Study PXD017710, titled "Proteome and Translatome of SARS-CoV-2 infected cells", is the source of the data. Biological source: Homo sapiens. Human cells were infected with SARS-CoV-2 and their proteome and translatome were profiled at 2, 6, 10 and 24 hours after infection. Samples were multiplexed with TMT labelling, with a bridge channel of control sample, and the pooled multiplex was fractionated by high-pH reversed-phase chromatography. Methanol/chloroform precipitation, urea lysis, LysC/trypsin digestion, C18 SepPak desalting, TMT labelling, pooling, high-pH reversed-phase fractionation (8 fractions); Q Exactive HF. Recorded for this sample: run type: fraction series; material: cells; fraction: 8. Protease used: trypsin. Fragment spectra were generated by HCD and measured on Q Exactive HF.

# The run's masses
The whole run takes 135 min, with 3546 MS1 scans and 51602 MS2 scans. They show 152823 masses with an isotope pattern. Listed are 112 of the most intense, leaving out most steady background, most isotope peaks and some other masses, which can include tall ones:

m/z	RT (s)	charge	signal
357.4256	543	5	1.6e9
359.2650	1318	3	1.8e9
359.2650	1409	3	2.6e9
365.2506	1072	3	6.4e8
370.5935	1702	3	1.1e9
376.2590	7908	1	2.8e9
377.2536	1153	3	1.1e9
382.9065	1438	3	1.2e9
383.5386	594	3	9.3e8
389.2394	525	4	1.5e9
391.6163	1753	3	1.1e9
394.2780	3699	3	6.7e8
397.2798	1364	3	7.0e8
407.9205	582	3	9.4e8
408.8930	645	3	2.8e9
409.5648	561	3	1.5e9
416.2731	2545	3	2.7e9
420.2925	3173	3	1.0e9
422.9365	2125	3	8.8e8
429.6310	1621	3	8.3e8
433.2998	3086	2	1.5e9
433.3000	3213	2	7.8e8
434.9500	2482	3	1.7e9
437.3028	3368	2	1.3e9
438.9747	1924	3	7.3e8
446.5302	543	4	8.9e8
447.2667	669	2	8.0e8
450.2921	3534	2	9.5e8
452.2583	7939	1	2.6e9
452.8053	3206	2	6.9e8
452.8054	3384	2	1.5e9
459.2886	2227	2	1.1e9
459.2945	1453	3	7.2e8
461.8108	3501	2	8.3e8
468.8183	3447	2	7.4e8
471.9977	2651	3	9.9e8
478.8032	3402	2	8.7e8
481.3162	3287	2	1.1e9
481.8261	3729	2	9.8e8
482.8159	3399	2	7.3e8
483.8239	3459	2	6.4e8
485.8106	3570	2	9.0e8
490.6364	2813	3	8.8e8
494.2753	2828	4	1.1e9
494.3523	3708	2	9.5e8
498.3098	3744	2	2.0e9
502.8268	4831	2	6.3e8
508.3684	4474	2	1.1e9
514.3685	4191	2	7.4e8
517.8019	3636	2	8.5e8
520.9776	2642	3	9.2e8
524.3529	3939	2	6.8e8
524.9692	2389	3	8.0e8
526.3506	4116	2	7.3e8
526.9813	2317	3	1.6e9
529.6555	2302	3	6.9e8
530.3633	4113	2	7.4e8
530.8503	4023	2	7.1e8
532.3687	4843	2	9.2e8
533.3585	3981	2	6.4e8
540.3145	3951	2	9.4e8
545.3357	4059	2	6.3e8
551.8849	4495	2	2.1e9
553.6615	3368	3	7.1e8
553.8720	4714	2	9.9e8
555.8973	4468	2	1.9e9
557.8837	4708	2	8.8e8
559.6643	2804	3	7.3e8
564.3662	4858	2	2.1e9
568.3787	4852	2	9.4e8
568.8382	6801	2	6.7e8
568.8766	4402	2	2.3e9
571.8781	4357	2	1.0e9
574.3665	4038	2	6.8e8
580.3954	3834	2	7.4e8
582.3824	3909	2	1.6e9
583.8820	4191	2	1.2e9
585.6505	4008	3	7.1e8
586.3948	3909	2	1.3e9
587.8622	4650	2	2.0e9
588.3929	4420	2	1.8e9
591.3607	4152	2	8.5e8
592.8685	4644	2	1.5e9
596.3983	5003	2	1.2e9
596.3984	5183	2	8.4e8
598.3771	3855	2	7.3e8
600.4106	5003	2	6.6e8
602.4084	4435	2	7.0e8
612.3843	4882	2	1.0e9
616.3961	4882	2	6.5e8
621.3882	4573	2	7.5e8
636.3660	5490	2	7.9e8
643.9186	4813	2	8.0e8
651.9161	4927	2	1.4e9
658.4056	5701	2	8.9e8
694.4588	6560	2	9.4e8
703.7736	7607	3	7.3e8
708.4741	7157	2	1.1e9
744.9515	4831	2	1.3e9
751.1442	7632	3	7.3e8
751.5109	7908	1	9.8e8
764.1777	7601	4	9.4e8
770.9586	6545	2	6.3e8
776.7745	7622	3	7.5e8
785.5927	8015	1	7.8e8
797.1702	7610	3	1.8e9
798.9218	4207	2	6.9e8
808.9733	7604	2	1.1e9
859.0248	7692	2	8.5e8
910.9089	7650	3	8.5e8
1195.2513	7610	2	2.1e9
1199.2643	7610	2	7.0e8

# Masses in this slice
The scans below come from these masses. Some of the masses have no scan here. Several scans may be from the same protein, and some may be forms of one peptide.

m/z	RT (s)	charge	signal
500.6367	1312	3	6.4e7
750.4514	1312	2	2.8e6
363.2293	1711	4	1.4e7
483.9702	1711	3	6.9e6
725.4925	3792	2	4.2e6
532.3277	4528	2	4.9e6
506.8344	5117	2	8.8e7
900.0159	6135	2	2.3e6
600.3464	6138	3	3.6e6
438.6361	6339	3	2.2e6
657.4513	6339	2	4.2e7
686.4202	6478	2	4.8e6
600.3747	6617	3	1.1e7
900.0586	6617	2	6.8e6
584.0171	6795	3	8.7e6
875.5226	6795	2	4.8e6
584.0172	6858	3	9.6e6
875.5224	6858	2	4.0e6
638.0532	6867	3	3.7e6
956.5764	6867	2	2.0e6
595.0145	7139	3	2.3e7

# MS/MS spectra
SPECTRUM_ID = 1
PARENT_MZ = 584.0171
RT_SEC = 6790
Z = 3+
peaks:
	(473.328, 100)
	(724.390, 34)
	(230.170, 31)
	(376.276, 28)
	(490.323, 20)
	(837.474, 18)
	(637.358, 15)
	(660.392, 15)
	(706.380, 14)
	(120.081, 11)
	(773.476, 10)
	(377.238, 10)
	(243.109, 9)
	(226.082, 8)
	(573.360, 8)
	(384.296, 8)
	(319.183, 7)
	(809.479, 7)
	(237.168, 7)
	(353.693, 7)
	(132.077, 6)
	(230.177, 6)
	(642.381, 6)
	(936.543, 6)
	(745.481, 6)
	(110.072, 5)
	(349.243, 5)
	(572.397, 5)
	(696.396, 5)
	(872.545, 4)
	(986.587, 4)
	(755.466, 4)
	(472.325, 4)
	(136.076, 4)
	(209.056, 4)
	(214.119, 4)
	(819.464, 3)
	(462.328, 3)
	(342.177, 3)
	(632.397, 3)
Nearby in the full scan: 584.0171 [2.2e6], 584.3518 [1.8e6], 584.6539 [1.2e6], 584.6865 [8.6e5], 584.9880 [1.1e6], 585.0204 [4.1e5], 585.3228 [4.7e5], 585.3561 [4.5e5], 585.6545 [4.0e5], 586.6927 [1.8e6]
Peptide: (tmt)-FLM(ox)SLVNQVPK(tmt) (confidence 99%)
Annotation: 473.328 = y2 | 724.390 = b4 | 230.170 = intact tag | 376.276 = y1 | 490.323 = b2 | 837.474 = b5 | 637.358 = b3 | 660.392 = b4-64 | 706.380 = b4-18 | 120.081 = imm F | 773.476 = b5-64 | 377.238 = b1 | 243.109 = int. NQ | 573.360 = b3-64 | 809.479 = a5 | 237.168 = y2^2 | 936.543 = b6 | 349.243 = a1 | 572.397 = y3 | 696.396 = a4 | 872.545 = b6-64 | 986.587 = b7-64 | 214.119 = int. VN | 819.464 = b5-18 | 462.328 = a2 | 342.177 = int. VNQ

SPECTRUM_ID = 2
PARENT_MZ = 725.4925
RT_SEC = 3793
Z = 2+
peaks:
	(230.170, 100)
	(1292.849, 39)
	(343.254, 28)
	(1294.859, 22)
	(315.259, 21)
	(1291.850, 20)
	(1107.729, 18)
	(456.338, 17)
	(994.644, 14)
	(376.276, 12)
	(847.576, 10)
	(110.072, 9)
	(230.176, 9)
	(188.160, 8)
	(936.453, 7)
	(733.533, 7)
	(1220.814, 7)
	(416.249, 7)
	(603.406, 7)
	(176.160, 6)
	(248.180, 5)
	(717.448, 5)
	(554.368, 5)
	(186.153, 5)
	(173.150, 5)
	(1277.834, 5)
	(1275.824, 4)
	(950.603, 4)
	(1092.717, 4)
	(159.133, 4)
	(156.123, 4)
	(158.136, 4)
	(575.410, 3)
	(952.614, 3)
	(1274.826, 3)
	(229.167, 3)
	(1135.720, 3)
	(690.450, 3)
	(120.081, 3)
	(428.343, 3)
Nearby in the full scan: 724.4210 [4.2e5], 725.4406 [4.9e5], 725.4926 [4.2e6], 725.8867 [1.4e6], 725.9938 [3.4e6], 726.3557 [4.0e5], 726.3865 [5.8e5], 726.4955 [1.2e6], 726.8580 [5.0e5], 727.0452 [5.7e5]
Peptide: (tmt)-LIFGGK(tmt)K(tmt) (confidence 40%); or (tmt)-LFIGGK(tmt)K(tmt) (confidence 35%)
Two adjacent residues could be the other way round.
Annotation, taking the likeliest candidate: 230.170 = intact tag | 343.254 = b1 | 315.259 = a1 | 1107.729 = y6 | 456.338 = b2 | 994.644 = y5 | 376.276 = y1 | 847.576 = y4 | 733.533 = y2 | 603.406 = b3 | 717.448 = b5 | 554.368 = y6^2 | 575.410 = a3 | 120.081 = imm F | 428.343 = a2

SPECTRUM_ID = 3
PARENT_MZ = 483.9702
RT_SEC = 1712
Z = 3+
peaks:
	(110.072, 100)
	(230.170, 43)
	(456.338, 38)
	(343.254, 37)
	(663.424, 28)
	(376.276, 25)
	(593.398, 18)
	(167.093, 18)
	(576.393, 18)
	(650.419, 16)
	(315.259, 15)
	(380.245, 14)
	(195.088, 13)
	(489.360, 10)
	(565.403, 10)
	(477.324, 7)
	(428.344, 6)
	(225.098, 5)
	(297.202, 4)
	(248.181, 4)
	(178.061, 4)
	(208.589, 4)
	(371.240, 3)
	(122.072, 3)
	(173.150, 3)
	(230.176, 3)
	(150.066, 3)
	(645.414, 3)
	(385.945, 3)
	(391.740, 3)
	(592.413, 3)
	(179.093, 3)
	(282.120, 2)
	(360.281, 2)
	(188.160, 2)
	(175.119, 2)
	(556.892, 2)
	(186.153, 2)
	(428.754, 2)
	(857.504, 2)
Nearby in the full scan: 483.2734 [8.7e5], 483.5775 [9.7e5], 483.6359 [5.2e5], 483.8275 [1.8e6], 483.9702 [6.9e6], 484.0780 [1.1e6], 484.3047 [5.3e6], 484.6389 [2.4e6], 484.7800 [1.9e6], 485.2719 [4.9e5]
Peptide: (tmt)-LLHGHSSLK(tmt) (confidence 99%)
Annotation: 110.072 = imm H | 230.170 = intact tag | 456.338 = b2 | 343.254 = b1 | 663.424 = y4 | 376.276 = y1 | 593.398 = b3 | 167.093 = int. HG-28 | 576.393 = y3 | 650.419 = b4 | 315.259 = a1 | 195.088 = int. HG | 489.360 = y2 | 565.403 = a3 | 428.344 = a2 | 225.098 = int. HS | 297.202 = b3^2 | 645.414 = y4-18 | 391.740 = y5-18^2 | 282.120 = int. GHS | 428.754 = b6-18^2 | 857.504 = y6

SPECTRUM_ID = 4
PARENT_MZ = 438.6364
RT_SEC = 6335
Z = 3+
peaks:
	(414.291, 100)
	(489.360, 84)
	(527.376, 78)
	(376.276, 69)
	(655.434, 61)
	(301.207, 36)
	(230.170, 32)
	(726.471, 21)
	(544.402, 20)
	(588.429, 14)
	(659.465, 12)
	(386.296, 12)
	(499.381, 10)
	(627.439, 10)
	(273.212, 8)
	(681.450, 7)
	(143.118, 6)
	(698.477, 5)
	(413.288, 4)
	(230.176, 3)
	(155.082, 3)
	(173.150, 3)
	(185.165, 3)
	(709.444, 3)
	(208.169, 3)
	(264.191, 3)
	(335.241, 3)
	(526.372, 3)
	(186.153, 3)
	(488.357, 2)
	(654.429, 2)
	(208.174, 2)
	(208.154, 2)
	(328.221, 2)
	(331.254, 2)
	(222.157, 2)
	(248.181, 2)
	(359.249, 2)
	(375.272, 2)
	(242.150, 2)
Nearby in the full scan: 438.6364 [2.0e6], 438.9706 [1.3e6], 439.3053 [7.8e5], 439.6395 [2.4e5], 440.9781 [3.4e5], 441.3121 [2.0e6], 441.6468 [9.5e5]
Peptide: (tmt)-LLAQGLIK(tmt) (confidence 85%)
Annotation: 489.360 = y2 | 527.376 = b3 | 376.276 = y1 | 655.434 = b4 | 230.170 = intact tag | 659.465 = y4 | 499.381 = a3 | 627.439 = a4 | 359.249 = y1-17

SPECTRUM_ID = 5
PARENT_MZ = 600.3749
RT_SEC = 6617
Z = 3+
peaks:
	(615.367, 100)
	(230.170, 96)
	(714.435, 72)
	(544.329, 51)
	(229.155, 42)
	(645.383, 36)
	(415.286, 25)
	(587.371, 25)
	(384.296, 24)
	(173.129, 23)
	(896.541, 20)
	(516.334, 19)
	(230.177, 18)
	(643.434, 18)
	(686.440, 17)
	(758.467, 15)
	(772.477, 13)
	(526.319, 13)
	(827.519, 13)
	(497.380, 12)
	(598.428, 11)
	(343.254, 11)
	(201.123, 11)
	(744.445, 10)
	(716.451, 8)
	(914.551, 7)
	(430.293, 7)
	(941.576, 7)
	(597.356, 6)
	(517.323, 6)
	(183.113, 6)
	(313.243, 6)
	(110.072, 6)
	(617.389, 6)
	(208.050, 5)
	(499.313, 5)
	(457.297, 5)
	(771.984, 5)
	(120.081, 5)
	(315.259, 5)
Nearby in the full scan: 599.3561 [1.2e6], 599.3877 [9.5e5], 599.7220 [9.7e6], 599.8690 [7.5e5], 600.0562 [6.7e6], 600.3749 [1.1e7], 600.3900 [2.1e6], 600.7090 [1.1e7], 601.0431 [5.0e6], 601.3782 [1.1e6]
Peptide: (tmt)-LGGSAVISLEGK(tmt)PL (confidence 99%)
Annotation: 615.367 = b5 | 230.170 = intact tag | 714.435 = b6 | 544.329 = b4 | 229.155 = y2 | 415.286 = int. GK(tmt) | 587.371 = a5 | 173.129 = int. IS-28 | 896.541 = b8-18 | 516.334 = a4 | 643.434 = y4 | 686.440 = a6 | 772.477 = y5 | 526.319 = b4-18 | 827.519 = b7 | 343.254 = b1 | 201.123 = int. IS | 914.551 = b8 | 597.356 = b5-18 | 183.113 = int. IS-18 | 457.297 = b3 | 315.259 = a1

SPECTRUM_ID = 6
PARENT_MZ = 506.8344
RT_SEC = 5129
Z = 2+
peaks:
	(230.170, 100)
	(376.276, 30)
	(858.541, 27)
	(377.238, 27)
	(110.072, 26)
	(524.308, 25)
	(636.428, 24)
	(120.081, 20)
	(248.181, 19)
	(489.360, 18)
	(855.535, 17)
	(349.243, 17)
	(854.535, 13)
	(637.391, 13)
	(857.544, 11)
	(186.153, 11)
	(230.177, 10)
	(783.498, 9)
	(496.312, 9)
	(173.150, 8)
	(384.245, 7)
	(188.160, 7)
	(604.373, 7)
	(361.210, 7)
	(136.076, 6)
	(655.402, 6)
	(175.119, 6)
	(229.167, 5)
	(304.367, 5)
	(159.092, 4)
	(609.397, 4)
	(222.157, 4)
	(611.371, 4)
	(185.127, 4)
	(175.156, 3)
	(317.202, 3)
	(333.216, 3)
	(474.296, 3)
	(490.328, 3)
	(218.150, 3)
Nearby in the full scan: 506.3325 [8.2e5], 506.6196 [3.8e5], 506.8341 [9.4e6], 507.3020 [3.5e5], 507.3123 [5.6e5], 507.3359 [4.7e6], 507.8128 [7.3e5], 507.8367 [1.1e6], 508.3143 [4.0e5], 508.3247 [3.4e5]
Peptide: unknown

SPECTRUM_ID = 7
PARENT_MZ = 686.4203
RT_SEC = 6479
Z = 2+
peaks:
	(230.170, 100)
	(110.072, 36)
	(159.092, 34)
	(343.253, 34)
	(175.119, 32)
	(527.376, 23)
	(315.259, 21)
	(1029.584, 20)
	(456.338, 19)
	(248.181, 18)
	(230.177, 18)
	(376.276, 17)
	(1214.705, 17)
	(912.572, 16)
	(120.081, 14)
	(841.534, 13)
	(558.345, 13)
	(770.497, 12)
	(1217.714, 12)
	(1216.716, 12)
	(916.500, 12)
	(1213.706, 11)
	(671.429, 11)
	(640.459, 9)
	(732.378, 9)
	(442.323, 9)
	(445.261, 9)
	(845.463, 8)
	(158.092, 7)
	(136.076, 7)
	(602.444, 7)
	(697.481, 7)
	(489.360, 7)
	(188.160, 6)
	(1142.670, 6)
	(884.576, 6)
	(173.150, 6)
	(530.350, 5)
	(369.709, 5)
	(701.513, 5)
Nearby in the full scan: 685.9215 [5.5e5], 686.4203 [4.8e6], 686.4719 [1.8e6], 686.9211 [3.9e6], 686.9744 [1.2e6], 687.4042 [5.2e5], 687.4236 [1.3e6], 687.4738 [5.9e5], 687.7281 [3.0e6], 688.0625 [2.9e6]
Peptide: (tmt)-LLALGSGAWVR (confidence 99%)
Annotation: 230.170 = intact tag | 159.092 = imm W | 343.253 = b1 | 175.119 = y1 | 527.376 = b3 | 315.259 = a1 | 1029.584 = y10 | 456.338 = b2 | 912.572 = b8 | 841.534 = b7 | 916.500 = y9 | 640.459 = b4 | 732.378 = y7 | 845.463 = y8 | 158.092 = y1-17 | 697.481 = b5 | 884.576 = a8

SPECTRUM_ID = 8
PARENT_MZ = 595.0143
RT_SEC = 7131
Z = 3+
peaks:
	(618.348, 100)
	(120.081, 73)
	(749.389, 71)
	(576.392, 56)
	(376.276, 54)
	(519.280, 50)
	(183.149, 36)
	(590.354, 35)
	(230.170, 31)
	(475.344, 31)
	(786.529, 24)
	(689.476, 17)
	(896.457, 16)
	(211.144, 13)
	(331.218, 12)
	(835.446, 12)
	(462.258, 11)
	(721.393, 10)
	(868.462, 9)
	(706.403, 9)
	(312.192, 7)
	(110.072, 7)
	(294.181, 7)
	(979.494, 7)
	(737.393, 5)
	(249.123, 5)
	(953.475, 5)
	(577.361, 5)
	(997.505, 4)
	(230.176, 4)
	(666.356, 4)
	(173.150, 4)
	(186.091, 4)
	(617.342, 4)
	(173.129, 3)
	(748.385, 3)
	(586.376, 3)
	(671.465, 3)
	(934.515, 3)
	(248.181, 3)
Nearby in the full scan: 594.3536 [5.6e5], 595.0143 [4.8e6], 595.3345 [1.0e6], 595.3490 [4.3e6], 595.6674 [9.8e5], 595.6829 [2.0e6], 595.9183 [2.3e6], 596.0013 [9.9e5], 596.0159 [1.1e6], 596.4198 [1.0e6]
Peptide: (tmt)-TMGVMFTPLTVK(tmt) (confidence 99%)
Annotation: 618.348 = b4 | 120.081 = imm F | 749.389 = b5 | 576.392 = y3 | 376.276 = y1 | 519.280 = b3 | 183.149 = int. PL-28 | 590.354 = a4 | 230.170 = intact tag | 475.344 = y2 | 786.529 = y5 | 689.476 = y4 | 896.457 = b6 | 211.144 = int. PL | 331.218 = b1 | 462.258 = b2 | 721.393 = a5 | 868.462 = a6 | 312.192 = int. TPL | 294.181 = int. TPL-18 | 979.494 = b7-18 | 249.123 = int. FT | 997.505 = b7 | 671.465 = y4-18

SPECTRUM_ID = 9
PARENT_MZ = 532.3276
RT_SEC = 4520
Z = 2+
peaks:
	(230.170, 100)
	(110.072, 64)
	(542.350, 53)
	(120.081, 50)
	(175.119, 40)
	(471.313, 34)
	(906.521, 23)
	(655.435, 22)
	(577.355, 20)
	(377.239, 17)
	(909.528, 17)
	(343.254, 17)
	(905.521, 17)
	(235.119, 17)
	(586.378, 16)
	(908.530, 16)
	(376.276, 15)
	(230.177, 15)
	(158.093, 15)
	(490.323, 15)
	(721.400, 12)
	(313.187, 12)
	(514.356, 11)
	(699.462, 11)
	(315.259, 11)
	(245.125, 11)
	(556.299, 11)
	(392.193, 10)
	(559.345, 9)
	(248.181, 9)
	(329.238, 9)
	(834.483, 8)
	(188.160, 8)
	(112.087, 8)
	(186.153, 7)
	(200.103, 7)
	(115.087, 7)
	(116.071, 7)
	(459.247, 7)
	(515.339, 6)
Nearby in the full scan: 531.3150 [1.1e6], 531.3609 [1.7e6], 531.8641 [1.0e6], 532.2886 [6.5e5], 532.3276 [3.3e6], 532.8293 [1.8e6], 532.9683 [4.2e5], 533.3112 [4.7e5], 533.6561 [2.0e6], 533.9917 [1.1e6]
Peptide: (tmt)-LQAIFSR (confidence 99%)
Annotation: 230.170 = intact tag | 542.350 = b3 | 120.081 = imm F | 175.119 = y1 | 471.313 = b2 | 655.435 = b4 | 343.254 = b1 | 158.093 = y1-17 | 721.400 = y6 | 313.187 = int. QAI | 514.356 = a3 | 315.259 = a1 | 245.125 = y2-17 | 392.193 = y3-17 | 112.087 = imm R-17

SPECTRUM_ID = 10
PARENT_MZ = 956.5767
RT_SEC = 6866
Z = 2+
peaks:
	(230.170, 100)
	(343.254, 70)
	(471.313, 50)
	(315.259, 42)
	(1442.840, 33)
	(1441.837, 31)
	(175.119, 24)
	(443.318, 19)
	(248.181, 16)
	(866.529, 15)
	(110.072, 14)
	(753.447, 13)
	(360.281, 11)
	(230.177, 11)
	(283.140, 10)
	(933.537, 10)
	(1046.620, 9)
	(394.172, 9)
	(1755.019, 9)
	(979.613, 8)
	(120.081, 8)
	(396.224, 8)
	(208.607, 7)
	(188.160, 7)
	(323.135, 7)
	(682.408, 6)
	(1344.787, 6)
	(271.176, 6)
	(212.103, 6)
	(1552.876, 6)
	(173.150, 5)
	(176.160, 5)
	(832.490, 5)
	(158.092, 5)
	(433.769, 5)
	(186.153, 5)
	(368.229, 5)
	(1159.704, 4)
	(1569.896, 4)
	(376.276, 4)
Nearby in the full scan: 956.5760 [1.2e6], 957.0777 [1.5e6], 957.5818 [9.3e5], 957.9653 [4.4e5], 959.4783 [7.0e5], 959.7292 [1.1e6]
Peptide: (tmt)-LQPGGALLTGTSSVLLR (confidence 99%)
Annotation: 230.170 = intact tag | 343.254 = b1 | 471.313 = b2 | 315.259 = a1 | 1442.840 = y15 isotope | 1441.837 = y15 | 175.119 = y1 | 443.318 = a2 | 866.529 = b7 | 753.447 = b6 | 283.140 = int. QPG | 933.537 = y9 | 1046.620 = y10 | 979.613 = b8 | 396.224 = int. PGGAL | 682.408 = b5 | 1344.787 = y14 | 271.176 = y2-17 | 212.103 = int. PGG | 1552.876 = y16-17 | 832.490 = y8 | 158.092 = y1-17 | 1159.704 = y11 | 1569.896 = y16

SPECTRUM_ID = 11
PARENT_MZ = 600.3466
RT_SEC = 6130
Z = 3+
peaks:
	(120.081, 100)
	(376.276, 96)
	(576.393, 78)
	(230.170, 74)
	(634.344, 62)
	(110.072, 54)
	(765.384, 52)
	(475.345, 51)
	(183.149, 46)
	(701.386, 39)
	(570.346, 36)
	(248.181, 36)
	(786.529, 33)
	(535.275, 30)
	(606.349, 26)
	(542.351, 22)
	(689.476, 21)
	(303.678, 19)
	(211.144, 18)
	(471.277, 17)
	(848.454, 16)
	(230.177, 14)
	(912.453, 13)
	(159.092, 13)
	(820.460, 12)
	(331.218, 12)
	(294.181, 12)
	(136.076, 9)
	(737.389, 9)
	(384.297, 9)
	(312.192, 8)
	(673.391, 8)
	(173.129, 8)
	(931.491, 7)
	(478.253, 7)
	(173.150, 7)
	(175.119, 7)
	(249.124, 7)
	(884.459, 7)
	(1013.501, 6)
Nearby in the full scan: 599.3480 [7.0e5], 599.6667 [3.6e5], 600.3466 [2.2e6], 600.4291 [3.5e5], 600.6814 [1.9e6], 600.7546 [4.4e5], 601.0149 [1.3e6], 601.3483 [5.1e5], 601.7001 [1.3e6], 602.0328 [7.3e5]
Compared with scan 8, the neutral mass is about 16.00 Da heavier. Recurring here: that scan's b1, y1, y2, y3, y4 and y5. Moved by the same mass: that scan's b2 to 478.253, b3 to 535.275, b4 to 634.344, b5 to 765.384, b6 to 912.453.
Peptide: (tmt)-TM(ox)GVMFTPLTVK(tmt) (confidence 99%)
Annotation: 120.081 = imm F | 376.276 = y1 | 576.393 = y3 | 230.170 = intact tag | 634.344 = b4 | 765.384 = b5 | 475.345 = y2 | 183.149 = int. PL-28 | 701.386 = b5-64 | 570.346 = b4-64 | 786.529 = y5 | 535.275 = b3 | 606.349 = a4 | 689.476 = y4 | 211.144 = int. PL | 471.277 = b3-64 | 848.454 = b6-64 | 912.453 = b6 | 331.218 = b1 | 294.181 = int. TPL-18 | 737.389 = a5 | 312.192 = int. TPL | 478.253 = b2 | 249.124 = int. FT | 884.459 = a6 | 1013.501 = b7

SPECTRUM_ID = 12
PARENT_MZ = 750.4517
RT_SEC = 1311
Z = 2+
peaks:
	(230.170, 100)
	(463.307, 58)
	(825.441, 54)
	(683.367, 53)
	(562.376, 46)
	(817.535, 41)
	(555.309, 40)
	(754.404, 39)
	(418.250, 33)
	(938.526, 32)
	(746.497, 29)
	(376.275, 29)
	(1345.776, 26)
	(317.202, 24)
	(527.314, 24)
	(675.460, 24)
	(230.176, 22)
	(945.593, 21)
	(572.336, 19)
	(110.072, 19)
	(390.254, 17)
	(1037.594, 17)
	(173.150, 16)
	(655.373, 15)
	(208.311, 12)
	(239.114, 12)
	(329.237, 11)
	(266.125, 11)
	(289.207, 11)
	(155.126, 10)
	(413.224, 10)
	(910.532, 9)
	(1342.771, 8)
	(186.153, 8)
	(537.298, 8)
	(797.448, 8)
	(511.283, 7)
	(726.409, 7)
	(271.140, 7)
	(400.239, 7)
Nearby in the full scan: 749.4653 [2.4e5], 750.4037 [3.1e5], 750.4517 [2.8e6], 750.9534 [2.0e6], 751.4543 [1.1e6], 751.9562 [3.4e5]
Peptide: (tmt)-STHQAAIVSK(tmt) (confidence 99%)
Annotation: 230.170 = intact tag | 463.307 = y2 | 825.441 = b6 | 683.367 = b4 | 562.376 = y3 | 817.535 = y6 | 555.309 = b3 | 754.404 = b5 | 418.250 = b2 | 938.526 = b7 | 746.497 = y5 | 376.275 = y1 | 317.202 = b1 | 527.314 = a3 | 675.460 = y4 | 945.593 = y7 | 110.072 = imm H | 390.254 = a2 | 1037.594 = b8 | 655.373 = a4 | 239.114 = int. TH | 266.125 = int. HQ | 289.207 = a1 | 413.224 = b6^2 | 910.532 = a7 | 537.298 = b3-18 | 797.448 = a6 | 726.409 = a5 | 271.140 = int. QAA | 400.239 = b2-18

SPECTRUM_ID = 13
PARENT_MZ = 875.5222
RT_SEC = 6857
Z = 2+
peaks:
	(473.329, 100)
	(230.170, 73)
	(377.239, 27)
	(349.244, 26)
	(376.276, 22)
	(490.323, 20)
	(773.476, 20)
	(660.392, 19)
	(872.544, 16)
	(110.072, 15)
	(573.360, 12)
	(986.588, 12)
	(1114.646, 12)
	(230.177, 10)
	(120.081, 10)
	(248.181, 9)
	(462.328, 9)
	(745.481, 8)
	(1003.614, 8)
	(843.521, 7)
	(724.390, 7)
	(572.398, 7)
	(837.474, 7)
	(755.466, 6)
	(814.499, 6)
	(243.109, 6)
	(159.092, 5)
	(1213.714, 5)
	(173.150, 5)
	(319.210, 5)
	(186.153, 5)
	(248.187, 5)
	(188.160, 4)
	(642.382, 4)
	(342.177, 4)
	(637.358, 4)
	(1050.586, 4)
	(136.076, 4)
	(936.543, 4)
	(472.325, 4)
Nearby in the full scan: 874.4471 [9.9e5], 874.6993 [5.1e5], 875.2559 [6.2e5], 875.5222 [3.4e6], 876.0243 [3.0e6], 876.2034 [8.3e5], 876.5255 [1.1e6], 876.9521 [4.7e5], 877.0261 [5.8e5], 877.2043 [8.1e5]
Same neutral mass as scan 1, at another charge. Shared peaks include that scan's b2, b3, b4, b5, b6, y1, y2 and y3.
Peptide: (tmt)-FLM(ox)SLVNQVPK(tmt) (confidence 99%)
Annotation: 473.329 = y2 | 230.170 = intact tag | 377.239 = b1 | 349.244 = a1 | 376.276 = y1 | 490.323 = b2 | 773.476 = b5-64 | 660.392 = b4-64 | 872.544 = b6-64 | 573.360 = b3-64 | 986.588 = b7-64 | 1114.646 = b8-64 | 120.081 = imm F | 462.328 = a2 | 843.521 = precursor-64^2 | 724.390 = b4 | 572.398 = y3 | 837.474 = b5 | 814.499 = y5 | 243.109 = int. NQ | 1213.714 = b9-64 | 342.177 = int. VNQ | 637.358 = b3 | 1050.586 = b7 | 936.543 = b6

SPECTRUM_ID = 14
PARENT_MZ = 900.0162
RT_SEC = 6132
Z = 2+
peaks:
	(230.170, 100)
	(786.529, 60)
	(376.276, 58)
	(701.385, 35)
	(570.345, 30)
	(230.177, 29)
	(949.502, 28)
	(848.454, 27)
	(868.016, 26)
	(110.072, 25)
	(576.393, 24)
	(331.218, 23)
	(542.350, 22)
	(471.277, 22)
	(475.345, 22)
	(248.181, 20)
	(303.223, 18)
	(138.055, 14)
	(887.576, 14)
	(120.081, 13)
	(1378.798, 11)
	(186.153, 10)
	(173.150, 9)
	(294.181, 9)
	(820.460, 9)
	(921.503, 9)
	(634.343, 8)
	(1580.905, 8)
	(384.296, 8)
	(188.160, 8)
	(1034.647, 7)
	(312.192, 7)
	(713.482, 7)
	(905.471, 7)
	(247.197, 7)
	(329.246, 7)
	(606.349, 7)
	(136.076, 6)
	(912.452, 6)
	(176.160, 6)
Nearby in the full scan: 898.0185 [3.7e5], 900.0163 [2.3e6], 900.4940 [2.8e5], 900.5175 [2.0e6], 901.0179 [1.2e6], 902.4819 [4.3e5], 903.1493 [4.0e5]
The same neutral mass as scan 11, in a different charge state and at about the same time. Shared peaks include that scan's b1, b4, b6, y1, y2, y3 and y5.
Peptide: (tmt)-TM(ox)GVMFTPLTVK(tmt) (confidence 95%)
Annotation: 230.170 = intact tag | 786.529 = y5 | 376.276 = y1 | 701.385 = b5-64 | 570.345 = b4-64 | 949.502 = b7-64 | 848.454 = b6-64 | 868.016 = precursor-64^2 | 576.393 = y3 | 331.218 = b1 | 471.277 = b3-64 | 475.345 = y2 | 303.223 = a1 | 887.576 = y6 | 120.081 = imm F | 294.181 = int. TPL-18 | 634.343 = b4 | 1034.647 = y7 | 312.192 = int. TPL | 606.349 = a4 | 912.452 = b6

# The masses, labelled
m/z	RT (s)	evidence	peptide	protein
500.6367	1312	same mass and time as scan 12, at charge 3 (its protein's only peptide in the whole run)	(tmt)-STHQAAIVSK(tmt)	CALD1 (or a close relative) (rests on one peptide)
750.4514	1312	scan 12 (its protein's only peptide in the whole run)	(tmt)-STHQAAIVSK(tmt)	CALD1 (or a close relative) (rests on one peptide)
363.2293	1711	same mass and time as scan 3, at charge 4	(tmt)-LLHGHSSLK(tmt)	LARS2
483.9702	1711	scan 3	(tmt)-LLHGHSSLK(tmt)	LARS2
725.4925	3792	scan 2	(tmt)-LIFGGK(tmt)K(tmt) (only a guess)	-
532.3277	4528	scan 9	(tmt)-LQAIFSR	PEX6
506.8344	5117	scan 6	unassigned	-
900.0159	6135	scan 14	(tmt)-TM(ox)GVMFTPLTVK(tmt)	EIF3F
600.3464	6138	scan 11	(tmt)-TM(ox)GVMFTPLTVK(tmt)	EIF3F
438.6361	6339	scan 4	(tmt)-LLAQGLIK(tmt)	LARS2 (or a close relative)
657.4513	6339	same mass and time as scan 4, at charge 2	(tmt)-LLAQGLIK(tmt)	LARS2 (or a close relative)
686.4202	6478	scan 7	(tmt)-LLALGSGAWVR	PEX6
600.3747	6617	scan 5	(tmt)-LGGSAVISLEGK(tmt)PL	CFL1
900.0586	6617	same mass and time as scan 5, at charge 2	(tmt)-LGGSAVISLEGK(tmt)PL	CFL1
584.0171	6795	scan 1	(tmt)-FLM(ox)SLVNQVPK(tmt)	EIF3F
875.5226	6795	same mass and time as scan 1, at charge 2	(tmt)-FLM(ox)SLVNQVPK(tmt)	EIF3F
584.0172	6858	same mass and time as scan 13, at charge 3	(tmt)-FLM(ox)SLVNQVPK(tmt)	EIF3F
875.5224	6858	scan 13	(tmt)-FLM(ox)SLVNQVPK(tmt)	EIF3F
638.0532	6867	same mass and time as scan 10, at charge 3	(tmt)-LQPGGALLTGTSSVLLR	PEX6
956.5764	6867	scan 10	(tmt)-LQPGGALLTGTSSVLLR	PEX6
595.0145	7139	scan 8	(tmt)-TMGVMFTPLTVK(tmt)	EIF3F

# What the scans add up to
- Scans 1, 8, 11, 13 and 14: 2 peptides of Eukaryotic translation initiation factor 3 subunit F (EIF3F, O00303). These scans cover residues 227-238 and 307-317 of its 357 residues.
- Scans 3 and 4: 2 peptides of Leucine--tRNA ligase, mitochondrial (LARS2, Q15031). These scans cover residues 320-328 and 593-600 of its 903 residues. 1 of the peptides could also come from a close relative.
- Scans 7, 9 and 10: 3 peptides of Peroxisomal ATPase PEX6 (PEX6, Q13608). These scans cover residues 83-93, 453-469 and 511-517 of its 980 residues.